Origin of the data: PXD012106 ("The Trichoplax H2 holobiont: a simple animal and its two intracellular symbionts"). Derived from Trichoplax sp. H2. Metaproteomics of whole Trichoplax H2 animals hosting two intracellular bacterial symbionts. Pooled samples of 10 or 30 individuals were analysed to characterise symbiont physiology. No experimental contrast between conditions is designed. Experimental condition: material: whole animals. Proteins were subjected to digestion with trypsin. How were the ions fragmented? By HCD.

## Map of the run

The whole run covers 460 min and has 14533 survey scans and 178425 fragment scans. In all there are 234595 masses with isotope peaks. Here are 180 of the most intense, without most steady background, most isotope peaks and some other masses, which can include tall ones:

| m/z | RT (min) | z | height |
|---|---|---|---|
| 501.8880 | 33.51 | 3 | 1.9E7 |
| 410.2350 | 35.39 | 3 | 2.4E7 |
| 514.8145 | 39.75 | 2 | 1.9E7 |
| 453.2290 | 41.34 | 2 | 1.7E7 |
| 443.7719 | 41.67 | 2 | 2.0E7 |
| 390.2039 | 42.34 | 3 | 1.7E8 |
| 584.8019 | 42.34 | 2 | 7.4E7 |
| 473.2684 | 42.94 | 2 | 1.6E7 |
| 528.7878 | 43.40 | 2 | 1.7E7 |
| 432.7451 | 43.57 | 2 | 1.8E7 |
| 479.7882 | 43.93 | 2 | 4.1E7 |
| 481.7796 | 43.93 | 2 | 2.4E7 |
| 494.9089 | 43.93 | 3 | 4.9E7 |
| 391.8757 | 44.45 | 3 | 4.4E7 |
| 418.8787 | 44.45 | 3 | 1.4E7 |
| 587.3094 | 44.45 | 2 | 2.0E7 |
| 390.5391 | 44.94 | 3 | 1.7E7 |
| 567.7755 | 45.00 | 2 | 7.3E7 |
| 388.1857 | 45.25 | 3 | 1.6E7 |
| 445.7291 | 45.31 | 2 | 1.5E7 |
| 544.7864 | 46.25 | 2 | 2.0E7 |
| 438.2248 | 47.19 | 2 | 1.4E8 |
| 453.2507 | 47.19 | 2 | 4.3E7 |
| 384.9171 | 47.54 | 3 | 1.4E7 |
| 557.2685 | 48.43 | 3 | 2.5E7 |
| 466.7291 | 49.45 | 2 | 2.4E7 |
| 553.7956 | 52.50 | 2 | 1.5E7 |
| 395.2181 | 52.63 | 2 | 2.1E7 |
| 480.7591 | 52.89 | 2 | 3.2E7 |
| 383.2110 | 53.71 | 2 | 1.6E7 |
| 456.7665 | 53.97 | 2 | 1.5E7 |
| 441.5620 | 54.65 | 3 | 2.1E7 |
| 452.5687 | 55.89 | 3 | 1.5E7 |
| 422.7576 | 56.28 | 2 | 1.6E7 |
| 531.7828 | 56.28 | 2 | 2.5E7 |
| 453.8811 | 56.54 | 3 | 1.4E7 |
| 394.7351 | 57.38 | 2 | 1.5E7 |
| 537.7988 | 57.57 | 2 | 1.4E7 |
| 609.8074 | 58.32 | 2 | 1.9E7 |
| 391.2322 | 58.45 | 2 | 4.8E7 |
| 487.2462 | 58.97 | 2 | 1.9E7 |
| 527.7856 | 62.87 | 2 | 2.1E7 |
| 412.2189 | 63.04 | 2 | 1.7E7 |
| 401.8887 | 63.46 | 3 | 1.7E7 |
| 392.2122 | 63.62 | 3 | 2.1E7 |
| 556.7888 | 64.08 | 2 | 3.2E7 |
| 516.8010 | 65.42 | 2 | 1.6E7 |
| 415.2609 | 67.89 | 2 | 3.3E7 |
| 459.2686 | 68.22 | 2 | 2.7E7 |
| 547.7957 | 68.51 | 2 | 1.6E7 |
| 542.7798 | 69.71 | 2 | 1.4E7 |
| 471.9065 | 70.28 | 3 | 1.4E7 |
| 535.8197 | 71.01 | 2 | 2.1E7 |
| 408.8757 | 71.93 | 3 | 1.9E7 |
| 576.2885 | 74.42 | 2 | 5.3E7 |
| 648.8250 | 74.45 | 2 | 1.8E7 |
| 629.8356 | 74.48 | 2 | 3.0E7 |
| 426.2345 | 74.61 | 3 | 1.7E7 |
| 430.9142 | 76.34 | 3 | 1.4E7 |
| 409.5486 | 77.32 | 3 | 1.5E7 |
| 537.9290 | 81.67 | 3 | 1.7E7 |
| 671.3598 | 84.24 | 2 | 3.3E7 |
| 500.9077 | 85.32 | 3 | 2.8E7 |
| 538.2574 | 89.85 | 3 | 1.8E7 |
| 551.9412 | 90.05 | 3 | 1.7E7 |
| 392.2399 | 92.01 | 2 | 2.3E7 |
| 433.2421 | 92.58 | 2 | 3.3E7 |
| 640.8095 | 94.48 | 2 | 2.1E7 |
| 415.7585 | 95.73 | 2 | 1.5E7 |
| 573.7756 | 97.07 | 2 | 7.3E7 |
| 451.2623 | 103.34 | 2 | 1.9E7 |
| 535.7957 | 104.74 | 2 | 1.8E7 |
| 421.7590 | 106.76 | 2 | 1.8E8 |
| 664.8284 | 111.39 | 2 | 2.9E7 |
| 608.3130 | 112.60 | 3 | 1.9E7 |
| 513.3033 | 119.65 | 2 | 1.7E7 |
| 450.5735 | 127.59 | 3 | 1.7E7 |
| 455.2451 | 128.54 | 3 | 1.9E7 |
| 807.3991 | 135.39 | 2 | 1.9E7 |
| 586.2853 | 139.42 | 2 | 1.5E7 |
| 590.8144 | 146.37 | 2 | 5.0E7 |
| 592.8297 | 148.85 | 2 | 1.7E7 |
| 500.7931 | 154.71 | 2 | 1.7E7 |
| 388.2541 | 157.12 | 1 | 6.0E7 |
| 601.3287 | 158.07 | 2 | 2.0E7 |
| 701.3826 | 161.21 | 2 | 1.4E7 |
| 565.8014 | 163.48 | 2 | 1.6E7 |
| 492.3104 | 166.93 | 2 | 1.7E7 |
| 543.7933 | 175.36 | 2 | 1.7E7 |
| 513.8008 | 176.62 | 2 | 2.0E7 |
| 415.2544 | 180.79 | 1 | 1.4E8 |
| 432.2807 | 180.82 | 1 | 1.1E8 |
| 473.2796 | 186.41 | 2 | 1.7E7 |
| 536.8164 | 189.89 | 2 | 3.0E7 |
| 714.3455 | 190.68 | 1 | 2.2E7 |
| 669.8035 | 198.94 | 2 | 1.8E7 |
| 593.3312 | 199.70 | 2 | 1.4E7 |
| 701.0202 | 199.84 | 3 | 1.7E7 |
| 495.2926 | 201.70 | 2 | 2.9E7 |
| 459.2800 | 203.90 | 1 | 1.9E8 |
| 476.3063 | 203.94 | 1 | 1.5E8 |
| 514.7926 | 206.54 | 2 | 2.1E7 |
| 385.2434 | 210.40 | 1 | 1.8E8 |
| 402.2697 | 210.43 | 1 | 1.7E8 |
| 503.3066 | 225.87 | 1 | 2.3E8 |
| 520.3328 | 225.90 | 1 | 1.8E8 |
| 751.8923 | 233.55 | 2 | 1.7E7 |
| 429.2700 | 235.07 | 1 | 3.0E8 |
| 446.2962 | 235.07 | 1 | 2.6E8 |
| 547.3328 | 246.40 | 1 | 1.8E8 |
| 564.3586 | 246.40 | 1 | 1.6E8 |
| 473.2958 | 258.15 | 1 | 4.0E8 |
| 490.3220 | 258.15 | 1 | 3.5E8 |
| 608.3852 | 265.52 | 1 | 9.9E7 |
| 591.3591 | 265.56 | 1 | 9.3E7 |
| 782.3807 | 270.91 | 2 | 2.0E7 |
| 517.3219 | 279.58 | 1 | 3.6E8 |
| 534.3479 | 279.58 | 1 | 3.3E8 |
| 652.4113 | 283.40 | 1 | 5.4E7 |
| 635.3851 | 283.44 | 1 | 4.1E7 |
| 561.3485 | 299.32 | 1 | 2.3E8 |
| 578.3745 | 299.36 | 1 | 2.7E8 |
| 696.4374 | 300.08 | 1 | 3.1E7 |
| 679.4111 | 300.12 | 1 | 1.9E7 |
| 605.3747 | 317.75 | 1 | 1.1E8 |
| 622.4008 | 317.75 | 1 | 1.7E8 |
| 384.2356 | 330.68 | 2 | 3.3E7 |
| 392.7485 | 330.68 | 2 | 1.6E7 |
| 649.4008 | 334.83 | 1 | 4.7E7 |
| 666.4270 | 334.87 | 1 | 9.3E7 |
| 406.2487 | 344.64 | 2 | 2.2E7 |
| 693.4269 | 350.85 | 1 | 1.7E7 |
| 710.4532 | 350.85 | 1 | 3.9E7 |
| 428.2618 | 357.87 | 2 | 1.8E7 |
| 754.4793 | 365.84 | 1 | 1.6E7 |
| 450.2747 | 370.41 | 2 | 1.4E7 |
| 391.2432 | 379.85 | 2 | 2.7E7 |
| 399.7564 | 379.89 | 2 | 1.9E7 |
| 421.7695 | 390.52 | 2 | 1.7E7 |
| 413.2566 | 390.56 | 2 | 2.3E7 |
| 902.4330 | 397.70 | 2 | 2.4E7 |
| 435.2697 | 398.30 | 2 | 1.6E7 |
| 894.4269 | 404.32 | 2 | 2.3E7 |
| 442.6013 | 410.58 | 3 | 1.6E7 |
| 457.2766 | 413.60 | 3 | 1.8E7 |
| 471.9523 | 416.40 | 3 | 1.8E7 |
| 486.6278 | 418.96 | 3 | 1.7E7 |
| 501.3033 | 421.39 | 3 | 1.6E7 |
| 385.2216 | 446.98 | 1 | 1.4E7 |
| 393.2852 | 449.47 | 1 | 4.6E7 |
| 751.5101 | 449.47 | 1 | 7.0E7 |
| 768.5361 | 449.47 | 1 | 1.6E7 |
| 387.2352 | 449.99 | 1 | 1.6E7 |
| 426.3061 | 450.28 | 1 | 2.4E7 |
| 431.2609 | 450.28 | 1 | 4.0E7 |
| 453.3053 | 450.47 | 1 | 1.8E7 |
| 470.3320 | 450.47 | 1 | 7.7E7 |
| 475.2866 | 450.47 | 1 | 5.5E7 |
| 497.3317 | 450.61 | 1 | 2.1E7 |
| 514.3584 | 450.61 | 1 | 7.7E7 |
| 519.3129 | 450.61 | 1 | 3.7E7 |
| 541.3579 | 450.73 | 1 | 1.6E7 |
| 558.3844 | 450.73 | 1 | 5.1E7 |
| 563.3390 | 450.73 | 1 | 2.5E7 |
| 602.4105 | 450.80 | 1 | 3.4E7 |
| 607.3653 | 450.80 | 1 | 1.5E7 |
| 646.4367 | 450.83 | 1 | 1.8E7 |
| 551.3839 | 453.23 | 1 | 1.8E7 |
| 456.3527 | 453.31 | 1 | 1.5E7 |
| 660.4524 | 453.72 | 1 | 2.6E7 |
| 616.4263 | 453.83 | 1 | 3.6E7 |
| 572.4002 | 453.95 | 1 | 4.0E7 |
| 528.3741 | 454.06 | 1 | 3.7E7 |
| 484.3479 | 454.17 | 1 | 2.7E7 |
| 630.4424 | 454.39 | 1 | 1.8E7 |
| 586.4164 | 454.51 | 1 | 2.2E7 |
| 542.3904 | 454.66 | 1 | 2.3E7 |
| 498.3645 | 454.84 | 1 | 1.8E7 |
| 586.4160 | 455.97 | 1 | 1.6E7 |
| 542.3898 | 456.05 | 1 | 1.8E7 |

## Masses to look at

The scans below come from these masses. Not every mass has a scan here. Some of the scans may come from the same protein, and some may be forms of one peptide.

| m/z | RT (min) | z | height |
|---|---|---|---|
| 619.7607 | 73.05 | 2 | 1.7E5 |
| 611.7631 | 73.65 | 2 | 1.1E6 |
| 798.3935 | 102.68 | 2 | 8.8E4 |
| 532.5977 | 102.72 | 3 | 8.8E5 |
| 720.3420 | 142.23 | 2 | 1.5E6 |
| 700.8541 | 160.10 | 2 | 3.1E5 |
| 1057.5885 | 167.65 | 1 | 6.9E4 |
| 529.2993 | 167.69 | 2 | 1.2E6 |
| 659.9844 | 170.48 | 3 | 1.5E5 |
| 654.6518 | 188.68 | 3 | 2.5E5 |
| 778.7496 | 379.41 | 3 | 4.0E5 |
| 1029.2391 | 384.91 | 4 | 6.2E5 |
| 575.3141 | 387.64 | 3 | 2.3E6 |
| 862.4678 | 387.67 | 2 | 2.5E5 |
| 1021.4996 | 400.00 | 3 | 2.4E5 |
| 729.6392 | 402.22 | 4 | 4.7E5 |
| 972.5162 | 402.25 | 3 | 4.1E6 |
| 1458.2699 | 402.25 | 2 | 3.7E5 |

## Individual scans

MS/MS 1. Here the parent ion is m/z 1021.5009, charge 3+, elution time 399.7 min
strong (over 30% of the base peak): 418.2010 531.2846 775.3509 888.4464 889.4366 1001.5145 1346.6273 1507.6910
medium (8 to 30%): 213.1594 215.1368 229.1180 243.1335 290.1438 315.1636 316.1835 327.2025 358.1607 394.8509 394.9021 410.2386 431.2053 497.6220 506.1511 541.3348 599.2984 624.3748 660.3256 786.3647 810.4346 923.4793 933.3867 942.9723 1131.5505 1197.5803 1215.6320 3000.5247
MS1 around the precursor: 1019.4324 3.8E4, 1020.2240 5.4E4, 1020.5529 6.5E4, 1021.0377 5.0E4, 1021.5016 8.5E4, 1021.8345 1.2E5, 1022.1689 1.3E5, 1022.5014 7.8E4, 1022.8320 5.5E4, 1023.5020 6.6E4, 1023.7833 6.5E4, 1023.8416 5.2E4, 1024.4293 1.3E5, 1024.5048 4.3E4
Hits:
- VINTLTSQEQTIEVC[+57.0215]SEEILDEIQDR (0.90)
From: Cytochrome b5 domain-containing protein 1 (TRIADDRAFT_27077, B3S092, Trichoplax adhaerens)
Identified fragments:
b2: 213.1594
int TL: 215.1368
int EV: 229.1180
int IE: 243.1335
y2: 290.1438
int TLT: 316.1835
b3: 327.2025
int LDE: 358.1607
b4-H2O: 410.2386
y3: 418.2010
int C[+57.0215]SEE: 506.1511
y4: 531.2846
b5: 541.3348
b6-H2O: 624.3748
y5: 660.3256
y6: 775.3509
y7: 888.4464
y8: 1001.5145
b11-H2O: 1197.5803
b11: 1215.6320
y11: 1346.6273

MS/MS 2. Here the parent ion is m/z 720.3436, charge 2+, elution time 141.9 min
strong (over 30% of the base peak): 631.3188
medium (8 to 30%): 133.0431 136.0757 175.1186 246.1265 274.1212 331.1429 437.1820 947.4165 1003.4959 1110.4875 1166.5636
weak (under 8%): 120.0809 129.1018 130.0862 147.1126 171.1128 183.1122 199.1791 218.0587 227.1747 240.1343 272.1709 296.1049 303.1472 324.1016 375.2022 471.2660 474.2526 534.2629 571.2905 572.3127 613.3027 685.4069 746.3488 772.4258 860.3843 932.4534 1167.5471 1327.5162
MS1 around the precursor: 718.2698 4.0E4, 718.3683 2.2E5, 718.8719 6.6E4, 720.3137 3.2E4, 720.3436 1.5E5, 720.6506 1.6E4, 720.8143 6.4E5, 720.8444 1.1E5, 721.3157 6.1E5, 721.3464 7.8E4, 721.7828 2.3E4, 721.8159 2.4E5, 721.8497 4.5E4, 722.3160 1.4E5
Hits:
- C[+57.0215]LYAC[+57.0215]SLTAQPR (0.99)
From: Tr-type G domain-containing protein (TRIADDRAFT_37398, B3RSP1, Trichoplax adhaerens)
Identified fragments:
a1: 133.0431
immonium Y: 136.0757
y1: 175.1186
a2: 246.1265
y2: 272.1709
b2: 274.1212
b3: 437.1820
y4: 471.2660
y5: 572.3127
y11-H2O++: 631.3188
y7: 772.4258
y8: 932.4534
y9: 1003.4959
y10: 1166.5636
Probable co-eluting peptide: LGC[+57.0215]YSNDPPFDR, 2+, precursor 720.81. Ions: b2 171.1128, b3 331.1429, y4 534.2629, y6 746.3488, y7 860.3843, y8 947.4165, y9 1110.4875

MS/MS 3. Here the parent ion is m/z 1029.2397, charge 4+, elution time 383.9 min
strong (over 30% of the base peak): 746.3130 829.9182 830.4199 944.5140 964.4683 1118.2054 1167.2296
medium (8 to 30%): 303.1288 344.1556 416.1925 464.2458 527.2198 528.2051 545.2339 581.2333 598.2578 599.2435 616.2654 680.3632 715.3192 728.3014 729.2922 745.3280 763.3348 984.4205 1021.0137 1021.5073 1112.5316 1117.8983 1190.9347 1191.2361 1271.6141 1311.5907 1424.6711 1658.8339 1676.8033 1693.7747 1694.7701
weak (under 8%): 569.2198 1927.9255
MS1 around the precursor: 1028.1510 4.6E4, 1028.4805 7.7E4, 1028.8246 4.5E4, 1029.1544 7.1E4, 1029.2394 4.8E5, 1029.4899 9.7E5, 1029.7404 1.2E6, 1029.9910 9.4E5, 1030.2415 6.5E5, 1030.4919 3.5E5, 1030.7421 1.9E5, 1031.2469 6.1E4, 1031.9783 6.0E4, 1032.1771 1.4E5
Hits:
- SNTGGQAFPQC[+57.0215]VFDHWQILPGDPSDEASKPGQVVSTTR (0.90)
From: Tr-type G domain-containing protein (TRIADDRAFT_37398, B3RSP1, Trichoplax adhaerens)
Identified fragments:
b3: 303.1288
int TGGQ: 344.1556
y4: 464.2458
b6-H2O: 527.2198
b6-NH3: 528.2051
b6: 545.2339
int PGDPSD: 569.2198
b7-H2O: 598.2578
b7-NH3: 599.2435
b7: 616.2654
y13++: 680.3632
b8-H2O: 745.3280
b8-NH3: 746.3130
b8: 763.3348
y16++: 829.9182
y16++ iso1: 830.4199
y9: 944.5140
y19++: 964.4683
y20++: 1021.0137
y20++ iso1: 1021.5073
b24-H2O++: 1311.5907
y16: 1658.8339
y19: 1927.9255

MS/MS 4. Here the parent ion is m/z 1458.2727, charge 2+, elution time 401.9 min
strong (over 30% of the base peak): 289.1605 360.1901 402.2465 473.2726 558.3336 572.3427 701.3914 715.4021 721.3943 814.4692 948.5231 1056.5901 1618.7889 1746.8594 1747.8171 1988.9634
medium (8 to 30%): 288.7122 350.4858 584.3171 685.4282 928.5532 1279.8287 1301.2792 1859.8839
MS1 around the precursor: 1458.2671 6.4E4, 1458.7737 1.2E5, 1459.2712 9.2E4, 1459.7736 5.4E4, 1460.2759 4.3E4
Hits:
- ILEPVYLVEIQC[+57.0215]PENAVGGIYGVLNR (0.90)
From: Tr-type G domain-containing protein (TRIADDRAFT_37398, B3RSP1, Trichoplax adhaerens)
Identified fragments:
y2: 289.1605
int PVY: 360.1901
y3: 402.2465
int PVYL: 473.2726
y5: 558.3336
int PVYLV: 572.3427
b6: 715.4021
y6: 721.3943
y9: 948.5231
b9: 1056.5901
y15: 1618.7889
y16: 1746.8594
y18: 1988.9634

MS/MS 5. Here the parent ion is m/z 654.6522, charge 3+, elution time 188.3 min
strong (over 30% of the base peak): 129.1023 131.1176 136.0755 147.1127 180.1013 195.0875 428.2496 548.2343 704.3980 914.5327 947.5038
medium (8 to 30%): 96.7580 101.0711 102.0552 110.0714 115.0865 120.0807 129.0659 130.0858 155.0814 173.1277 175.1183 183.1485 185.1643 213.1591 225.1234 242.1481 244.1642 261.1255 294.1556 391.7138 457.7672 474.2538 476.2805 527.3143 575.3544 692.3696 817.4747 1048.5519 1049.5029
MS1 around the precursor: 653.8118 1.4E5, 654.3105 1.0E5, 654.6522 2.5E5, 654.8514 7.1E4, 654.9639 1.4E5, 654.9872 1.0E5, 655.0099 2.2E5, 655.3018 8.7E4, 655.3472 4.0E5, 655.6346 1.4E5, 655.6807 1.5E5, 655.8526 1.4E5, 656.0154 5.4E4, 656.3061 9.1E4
Hits:
- GHVFEESQTPGTPMFAVK (0.90)
From: Tr-type G domain-containing protein (TRIADDRAFT_37398, B3RSP1, Trichoplax adhaerens)
Identified fragments:
immonium Q: 101.0711
immonium E: 102.0552
immonium H: 110.0714
immonium F: 120.0807
y1-H2O: 129.1023
y1-NH3: 130.0858
y1: 147.1127
b2: 195.0875
b3: 294.1556
y9++: 474.2538
y9: 947.5038
y10: 1048.5519
Probable co-eluting peptide: LQEAGHQIGDPLEVSTLR, 3+, precursor 655.01. Ions: y1 175.1183, b2 242.1481, y4 476.2805, y5 575.3544, y6 704.3980, y7 817.4747, y8 914.5327, b10 1049.5029

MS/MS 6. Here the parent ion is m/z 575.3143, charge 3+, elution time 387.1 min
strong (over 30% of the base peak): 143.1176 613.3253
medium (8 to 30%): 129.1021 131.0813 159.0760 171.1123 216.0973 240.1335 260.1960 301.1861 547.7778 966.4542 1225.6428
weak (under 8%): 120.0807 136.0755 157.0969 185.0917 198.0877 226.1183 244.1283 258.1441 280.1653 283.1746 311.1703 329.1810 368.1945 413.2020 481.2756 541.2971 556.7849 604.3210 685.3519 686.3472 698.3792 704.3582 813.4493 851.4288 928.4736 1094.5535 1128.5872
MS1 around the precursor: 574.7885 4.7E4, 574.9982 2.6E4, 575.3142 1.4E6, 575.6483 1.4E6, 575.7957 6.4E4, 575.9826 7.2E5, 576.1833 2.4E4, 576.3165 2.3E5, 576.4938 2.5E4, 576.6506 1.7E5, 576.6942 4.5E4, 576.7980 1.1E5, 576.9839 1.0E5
Hits:
- GLSAGIPSLDKYFDKL (0.99)
From: Tr-type G domain-containing protein (TRIADDRAFT_37398, B3RSP1, Trichoplax adhaerens)
Identified fragments:
immonium F: 120.0807
int SA-CO: 131.0813
immonium Y: 136.0755
a2: 143.1176
int PS-CO: 157.0969
int SA: 159.0760
b2: 171.1123
int PS: 185.0917
int SAG-H2O: 198.0877
int SAG: 216.0973
b3-H2O: 240.1335
int DK: 244.1283
b3: 258.1441
y2: 260.1960
a4: 301.1861
b4-H2O: 311.1703
b4: 329.1810
b5-H2O: 368.1945
int PSLD: 413.2020
b6-H2O: 481.2756
int PSLDK: 541.2971
y10-H2O++: 604.3210
y10++: 613.3253
y5: 685.3519
y12++: 698.3792
int PSLDKY: 704.3582
y6: 813.4493
y7: 928.4736
y9: 1128.5872
y10: 1225.6428

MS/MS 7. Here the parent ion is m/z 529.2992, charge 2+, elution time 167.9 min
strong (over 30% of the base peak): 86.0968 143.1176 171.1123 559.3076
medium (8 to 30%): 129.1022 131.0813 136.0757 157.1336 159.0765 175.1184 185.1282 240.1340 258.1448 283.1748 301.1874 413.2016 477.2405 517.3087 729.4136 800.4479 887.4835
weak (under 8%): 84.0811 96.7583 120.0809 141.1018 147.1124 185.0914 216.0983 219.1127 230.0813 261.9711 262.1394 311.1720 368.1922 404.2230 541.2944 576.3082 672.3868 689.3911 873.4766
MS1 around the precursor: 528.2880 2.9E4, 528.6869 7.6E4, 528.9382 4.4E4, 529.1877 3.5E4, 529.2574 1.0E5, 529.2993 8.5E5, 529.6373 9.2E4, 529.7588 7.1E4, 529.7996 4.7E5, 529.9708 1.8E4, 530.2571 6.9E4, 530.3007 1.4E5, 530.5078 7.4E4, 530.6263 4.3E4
Against scan 6, the neutral mass is about 666.34 Da lighter. Recurring here: that scan's b2 and b3. Shifted by that mass: scan 6's y6 to 147.1124 (y1 here), y7 to 262.1394 (y2 here), y10 to 559.3076 (y5 here).
Hits:
- GLSAGIPSLDK (0.99)
From: Tr-type G domain-containing protein (TRIADDRAFT_37398, B3RSP1, Trichoplax adhaerens)
Identified fragments:
immonium K-NH3: 84.0811
immonium L/I: 86.0968
y1-H2O: 129.1022
int SA-CO: 131.0813
a2: 143.1176
y1: 147.1124
int SA: 159.0765
b2: 171.1123
int PS: 185.0914
int SAG: 216.0983
b3-H2O: 240.1340
b3: 258.1448
y2: 262.1394
b4-H2O: 311.1720
b5-H2O: 368.1922
int PSLD: 413.2016
y5-H2O: 541.2944
y5: 559.3076
y6: 672.3868
y7: 729.4136
y8: 800.4479
y9: 887.4835

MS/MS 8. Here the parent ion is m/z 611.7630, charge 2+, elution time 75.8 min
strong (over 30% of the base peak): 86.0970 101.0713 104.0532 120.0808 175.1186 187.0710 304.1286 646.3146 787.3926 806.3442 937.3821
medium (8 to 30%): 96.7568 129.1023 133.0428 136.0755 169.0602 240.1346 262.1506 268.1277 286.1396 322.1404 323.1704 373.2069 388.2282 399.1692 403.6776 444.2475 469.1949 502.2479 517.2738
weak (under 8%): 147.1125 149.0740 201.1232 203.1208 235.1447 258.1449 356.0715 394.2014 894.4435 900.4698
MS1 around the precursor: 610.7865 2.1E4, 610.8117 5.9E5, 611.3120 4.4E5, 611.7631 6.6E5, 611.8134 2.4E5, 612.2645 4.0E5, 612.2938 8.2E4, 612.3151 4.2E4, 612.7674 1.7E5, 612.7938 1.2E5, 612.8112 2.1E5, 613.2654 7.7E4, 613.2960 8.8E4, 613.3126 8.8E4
Hits:
- EGVMC[+57.0215]EENVR (0.99)
From: Tr-type G domain-containing protein (TRIADDRAFT_37398, B3RSP1, Trichoplax adhaerens)
Identified fragments:
immonium M: 104.0532
immonium C(cam): 133.0428
b2-H2O: 169.0602
y1: 175.1186
b2: 187.0710
a3: 258.1449
b3-H2O: 268.1277
b3: 286.1396
y3: 388.2282
b4-H2O: 399.1692
y6++: 403.6776
y7++: 469.1949
y4: 517.2738
y5: 646.3146
y6: 806.3442
y7: 937.3821

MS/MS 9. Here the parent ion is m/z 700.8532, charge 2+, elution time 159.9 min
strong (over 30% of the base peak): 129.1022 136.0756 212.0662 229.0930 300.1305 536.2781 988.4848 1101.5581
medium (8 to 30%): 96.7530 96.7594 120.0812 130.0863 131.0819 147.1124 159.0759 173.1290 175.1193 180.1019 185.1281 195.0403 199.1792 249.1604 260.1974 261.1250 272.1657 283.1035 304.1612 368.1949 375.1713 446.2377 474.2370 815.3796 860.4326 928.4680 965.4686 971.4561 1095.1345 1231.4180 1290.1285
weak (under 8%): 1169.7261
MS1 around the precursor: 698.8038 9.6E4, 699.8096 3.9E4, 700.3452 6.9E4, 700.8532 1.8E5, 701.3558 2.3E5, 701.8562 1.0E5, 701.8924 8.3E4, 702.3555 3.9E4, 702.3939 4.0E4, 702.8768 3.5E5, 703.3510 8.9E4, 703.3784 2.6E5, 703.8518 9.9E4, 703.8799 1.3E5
Hits:
- NNALQEEVNELK (0.99)
From: c-Myc-binding protein (TRIADDRAFT_64311, B3S9S1, Trichoplax adhaerens)
Identified fragments:
y1-H2O: 129.1022
y1-NH3: 130.0863
y1: 147.1124
int AL: 185.1281
b2-NH3: 212.0662
b2: 229.0930
y2: 260.1974
b3-NH3: 283.1035
b3: 300.1305
y7: 860.4326
y8-NH3: 971.4561
y8: 988.4848
y9: 1101.5581

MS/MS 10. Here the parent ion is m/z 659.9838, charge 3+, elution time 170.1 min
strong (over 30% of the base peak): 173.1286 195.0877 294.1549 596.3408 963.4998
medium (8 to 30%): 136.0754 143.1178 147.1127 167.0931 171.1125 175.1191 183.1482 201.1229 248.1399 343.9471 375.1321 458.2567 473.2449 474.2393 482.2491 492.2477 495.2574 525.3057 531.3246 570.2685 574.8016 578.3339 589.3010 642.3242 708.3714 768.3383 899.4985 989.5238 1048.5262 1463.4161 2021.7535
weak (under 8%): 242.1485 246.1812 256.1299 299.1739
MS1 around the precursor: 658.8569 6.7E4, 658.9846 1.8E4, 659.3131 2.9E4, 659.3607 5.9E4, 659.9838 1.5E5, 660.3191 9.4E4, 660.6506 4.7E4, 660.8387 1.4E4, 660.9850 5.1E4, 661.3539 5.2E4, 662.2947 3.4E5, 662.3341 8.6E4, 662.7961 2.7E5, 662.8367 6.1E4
Compared with scan 5, the neutral mass is about 15.99 Da heavier. Recurring here: that scan's b2, b3 and y1. Moved by the same mass, divided by the ion's charge: scan 5's y9 to 963.4998, y9++ to 482.2491.
Hits:
- GHVFEESQTPGTPM[+15.9949]FAVK (0.90)
From: Tr-type G domain-containing protein (TRIADDRAFT_37398, B3RSP1, Trichoplax adhaerens)
Identified fragments:
y1: 147.1127
a2: 167.0931
b2: 195.0877
y2: 246.1812
int TPG: 256.1299
b3: 294.1549
y9-H2O++: 473.2449
y9++: 482.2491
b5: 570.2685
y6: 708.3714
b7-H2O: 768.3383
y9-CH4SO: 899.4985
y9: 963.4998

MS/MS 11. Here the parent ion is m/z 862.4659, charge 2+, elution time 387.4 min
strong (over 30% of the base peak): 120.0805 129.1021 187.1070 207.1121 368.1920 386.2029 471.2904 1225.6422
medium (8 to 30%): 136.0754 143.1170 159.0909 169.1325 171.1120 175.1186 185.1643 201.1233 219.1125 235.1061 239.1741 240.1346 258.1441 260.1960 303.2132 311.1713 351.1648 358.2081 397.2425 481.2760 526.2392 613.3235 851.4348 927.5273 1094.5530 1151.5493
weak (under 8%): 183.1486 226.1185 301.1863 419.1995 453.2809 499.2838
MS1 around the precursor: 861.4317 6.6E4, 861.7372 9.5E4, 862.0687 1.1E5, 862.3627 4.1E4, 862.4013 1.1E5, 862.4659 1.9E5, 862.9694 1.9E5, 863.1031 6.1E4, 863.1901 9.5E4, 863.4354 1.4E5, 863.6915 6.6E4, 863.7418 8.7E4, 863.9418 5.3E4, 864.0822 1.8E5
The same neutral mass as scan 6, at another charge and at about the same time. Shared peaks include that scan's b2, b3, y2, y10 and y10++.
Hits:
- GLSAGIPSLDKYFDKL (0.90)
From: Tr-type G domain-containing protein (TRIADDRAFT_37398, B3RSP1, Trichoplax adhaerens)
Identified fragments:
immonium F: 120.0805
immonium Y: 136.0754
a2: 143.1170
b2: 171.1120
int LS: 201.1233
b3-H2O: 240.1346
b3: 258.1441
y2: 260.1960
b4-H2O: 311.1713
a5: 358.2081
b5-H2O: 368.1920
b5: 386.2029
a6: 471.2904
b6-H2O: 481.2760
b6: 499.2838
y10++: 613.3235
y10: 1225.6422

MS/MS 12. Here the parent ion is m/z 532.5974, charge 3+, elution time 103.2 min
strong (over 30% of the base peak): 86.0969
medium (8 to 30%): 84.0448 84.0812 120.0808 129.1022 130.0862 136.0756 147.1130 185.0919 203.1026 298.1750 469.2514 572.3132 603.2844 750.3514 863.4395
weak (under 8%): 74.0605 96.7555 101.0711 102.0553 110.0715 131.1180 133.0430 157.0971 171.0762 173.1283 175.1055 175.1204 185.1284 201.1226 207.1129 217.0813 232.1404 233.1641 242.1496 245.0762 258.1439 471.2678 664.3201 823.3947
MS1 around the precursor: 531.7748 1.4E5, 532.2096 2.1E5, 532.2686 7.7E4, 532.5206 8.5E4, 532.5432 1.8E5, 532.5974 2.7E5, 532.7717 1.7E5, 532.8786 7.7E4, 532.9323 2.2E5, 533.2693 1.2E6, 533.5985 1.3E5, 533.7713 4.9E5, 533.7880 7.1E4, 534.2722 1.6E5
Against scan 2, this peptide measures about 156.10 Da heavier. Recurring here: scan 2's y1, y4 and y5.
Hits:
- RC[+57.0215]LYAC[+57.0215]SLTAQPR (0.90)
From: Tr-type G domain-containing protein (TRIADDRAFT_37398, B3RSP1, Trichoplax adhaerens)
Identified fragments:
immonium T: 74.0605
immonium Q-NH3: 84.0448
immonium L/I: 86.0969
immonium Q: 101.0711
immonium C(cam): 133.0430
immonium Y: 136.0756
y1: 175.1204
y4: 471.2678
y5: 572.3132
b5: 664.3201

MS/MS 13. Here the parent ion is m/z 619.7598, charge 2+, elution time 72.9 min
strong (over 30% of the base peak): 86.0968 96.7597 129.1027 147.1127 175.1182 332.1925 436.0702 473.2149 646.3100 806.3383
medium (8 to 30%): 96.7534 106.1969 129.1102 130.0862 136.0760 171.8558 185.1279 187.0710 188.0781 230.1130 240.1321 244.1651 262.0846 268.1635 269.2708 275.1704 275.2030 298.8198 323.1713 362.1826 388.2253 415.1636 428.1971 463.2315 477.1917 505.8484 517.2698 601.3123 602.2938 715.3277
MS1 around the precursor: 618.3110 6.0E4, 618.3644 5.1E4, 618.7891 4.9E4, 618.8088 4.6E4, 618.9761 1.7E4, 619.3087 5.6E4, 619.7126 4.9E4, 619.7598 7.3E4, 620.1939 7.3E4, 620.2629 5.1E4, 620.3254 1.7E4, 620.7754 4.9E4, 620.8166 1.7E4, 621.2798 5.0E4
Relative to scan 8, the neutral mass is about 15.99 Da heavier. The peaks in common include that scan's b2, y1, y3, y4, y5 and y6. Shifted by that mass, divided by the ion's charge: scan 8's y7++ to 477.1917.
Hits:
- EGVM[+15.9949]C[+57.0215]EENVR (0.99)
From: Tr-type G domain-containing protein (TRIADDRAFT_37398, B3RSP1, Trichoplax adhaerens)
Identified fragments:
y1: 175.1182
b2: 187.0710
y3: 388.2253
b4-H2O: 415.1636
y7++: 477.1917
y4: 517.2698
y5: 646.3100
y6: 806.3383

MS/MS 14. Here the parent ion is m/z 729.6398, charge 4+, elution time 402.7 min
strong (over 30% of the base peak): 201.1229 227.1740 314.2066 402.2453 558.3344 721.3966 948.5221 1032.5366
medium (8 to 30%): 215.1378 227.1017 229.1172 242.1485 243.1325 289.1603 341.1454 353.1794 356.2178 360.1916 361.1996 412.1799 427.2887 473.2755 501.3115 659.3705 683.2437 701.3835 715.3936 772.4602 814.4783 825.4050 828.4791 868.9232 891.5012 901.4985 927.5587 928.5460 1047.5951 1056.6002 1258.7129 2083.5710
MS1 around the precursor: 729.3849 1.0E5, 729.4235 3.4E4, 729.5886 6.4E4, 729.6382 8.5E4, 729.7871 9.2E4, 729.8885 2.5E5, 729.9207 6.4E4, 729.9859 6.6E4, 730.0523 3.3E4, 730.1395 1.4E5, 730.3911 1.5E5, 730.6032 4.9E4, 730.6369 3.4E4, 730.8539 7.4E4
Same neutral mass as scan 4, at another charge. Recurring here: scan 4's b6, b9, y2, y3, y5, y6 and y9.
Hits:
- ILEPVYLVEIQC[+57.0215]PENAVGGIYGVLNR (0.99)
From: Tr-type G domain-containing protein (TRIADDRAFT_37398, B3RSP1, Trichoplax adhaerens)
Identified fragments:
int VE-CO: 201.1229
int LE-CO: 215.1378
int EP: 227.1017
b2: 227.1740
int VE: 229.1172
int IQ: 242.1485
int LE: 243.1325
y2: 289.1603
int PEN: 341.1454
b3: 356.2178
int PVY: 360.1916
y6++: 361.1996
y3: 402.2453
int PENA: 412.1799
int PVYL: 473.2755
y4: 501.3115
y5: 558.3344
int PVYLVE: 701.3835
b6: 715.3936
y6: 721.3966
b7: 828.4791
y8: 891.5012
b8: 927.5587
y9: 948.5221
y10: 1047.5951
b9: 1056.6002

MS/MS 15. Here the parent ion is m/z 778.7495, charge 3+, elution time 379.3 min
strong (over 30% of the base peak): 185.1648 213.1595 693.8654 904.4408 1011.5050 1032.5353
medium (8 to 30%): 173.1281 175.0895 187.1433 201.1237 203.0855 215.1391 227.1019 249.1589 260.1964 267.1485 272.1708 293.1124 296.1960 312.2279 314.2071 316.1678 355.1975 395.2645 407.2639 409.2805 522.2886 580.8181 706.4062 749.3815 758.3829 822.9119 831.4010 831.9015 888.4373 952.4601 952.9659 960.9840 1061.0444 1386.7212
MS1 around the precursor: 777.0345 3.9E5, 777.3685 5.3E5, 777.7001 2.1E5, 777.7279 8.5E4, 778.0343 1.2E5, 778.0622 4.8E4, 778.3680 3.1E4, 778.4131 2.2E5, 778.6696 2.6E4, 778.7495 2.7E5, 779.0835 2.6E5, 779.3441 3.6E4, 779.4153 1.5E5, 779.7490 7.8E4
Hits:
- VLVTLYEEPEKPNDALDFLK with an M+1 precursor (0.99)
From: c-Myc-binding protein (TRIADDRAFT_64311, B3S9S1, Trichoplax adhaerens)
Identified fragments:
int VT-CO: 173.1281
a2: 185.1648
int TL-CO: 187.1433
int VT: 201.1237
b2: 213.1595
int TL: 215.1391
int EP: 227.1019
y2: 260.1964
int YE: 293.1124
int LVT-H2O: 296.1960
b3: 312.2279
int LVT: 314.2071
int PEK: 355.1975
b4-H2O: 395.2645
y3: 407.2639
y4: 522.2886
y10++: 580.8181
y12++: 693.8654
y6: 706.4062
y13-H2O++: 749.3815
y13++: 758.3829
y14++: 822.9119
y15++: 904.4408
y16-NH3++: 952.4601
y16-NH3++ iso1: 952.9659
y16++: 960.9840
y17++: 1011.5050
y9: 1032.5353
y18++: 1061.0444
y12: 1386.7212

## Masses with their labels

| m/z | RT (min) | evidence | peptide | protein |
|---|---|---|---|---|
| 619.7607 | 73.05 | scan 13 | EGVM[+15.9949]C[+57.0215]EENVR | Tr-type G domain-containing protein (B3RSP1) |
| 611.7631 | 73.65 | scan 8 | EGVMC[+57.0215]EENVR | Tr-type G domain-containing protein (B3RSP1) |
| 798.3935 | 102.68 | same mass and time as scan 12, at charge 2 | RC[+57.0215]LYAC[+57.0215]SLTAQPR | Tr-type G domain-containing protein (B3RSP1) |
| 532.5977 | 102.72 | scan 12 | RC[+57.0215]LYAC[+57.0215]SLTAQPR | Tr-type G domain-containing protein (B3RSP1) |
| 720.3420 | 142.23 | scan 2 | C[+57.0215]LYAC[+57.0215]SLTAQPR | Tr-type G domain-containing protein (B3RSP1) |
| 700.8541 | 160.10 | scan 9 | NNALQEEVNELK | c-Myc-binding protein (B3S9S1) |
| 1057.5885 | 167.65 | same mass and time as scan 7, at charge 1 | GLSAGIPSLDK | Tr-type G domain-containing protein (B3RSP1) |
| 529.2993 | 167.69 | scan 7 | GLSAGIPSLDK | Tr-type G domain-containing protein (B3RSP1) |
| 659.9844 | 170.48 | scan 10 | GHVFEESQTPGTPM[+15.9949]FAVK | Tr-type G domain-containing protein (B3RSP1) |
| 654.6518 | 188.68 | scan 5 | GHVFEESQTPGTPMFAVK | Tr-type G domain-containing protein (B3RSP1) |
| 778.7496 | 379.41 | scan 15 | VLVTLYEEPEKPNDALDFLK with an M+1 precursor | c-Myc-binding protein (B3S9S1) |
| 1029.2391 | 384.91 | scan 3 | SNTGGQAFPQC[+57.0215]VFDHWQILPGDPSDEASKPGQVVSTTR | Tr-type G domain-containing protein (B3RSP1) |
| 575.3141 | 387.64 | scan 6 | GLSAGIPSLDKYFDKL | Tr-type G domain-containing protein (B3RSP1) |
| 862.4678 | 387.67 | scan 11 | GLSAGIPSLDKYFDKL | Tr-type G domain-containing protein (B3RSP1) |
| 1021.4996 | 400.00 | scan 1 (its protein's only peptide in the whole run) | VINTLTSQEQTIEVC[+57.0215]SEEILDEIQDR | Cytochrome b5 domain-containing protein 1 (B3S092) (rests on one peptide) |
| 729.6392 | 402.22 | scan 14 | ILEPVYLVEIQC[+57.0215]PENAVGGIYGVLNR | Tr-type G domain-containing protein (B3RSP1) |
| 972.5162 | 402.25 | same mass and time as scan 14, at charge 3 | ILEPVYLVEIQC[+57.0215]PENAVGGIYGVLNR | Tr-type G domain-containing protein (B3RSP1) |
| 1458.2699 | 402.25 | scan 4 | ILEPVYLVEIQC[+57.0215]PENAVGGIYGVLNR | Tr-type G domain-containing protein (B3RSP1) |

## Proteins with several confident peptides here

- Scans 2, 3, 4, 5, 6, 7, 8, 10, 11, 12, 13 and 14: 8 peptides of Tr-type G domain-containing protein (TRIADDRAFT_37398, B3RSP1, Trichoplax adhaerens). These scans cover residues 659-668, 697-735, 738-755, 772-809 and 813-828 of its 828 residues.
- Scans 9 and 15: 2 peptides of c-Myc-binding protein (TRIADDRAFT_64311, B3S9S1, Trichoplax adhaerens). These scans cover residues 30-49 and 76-87 of its 99 residues.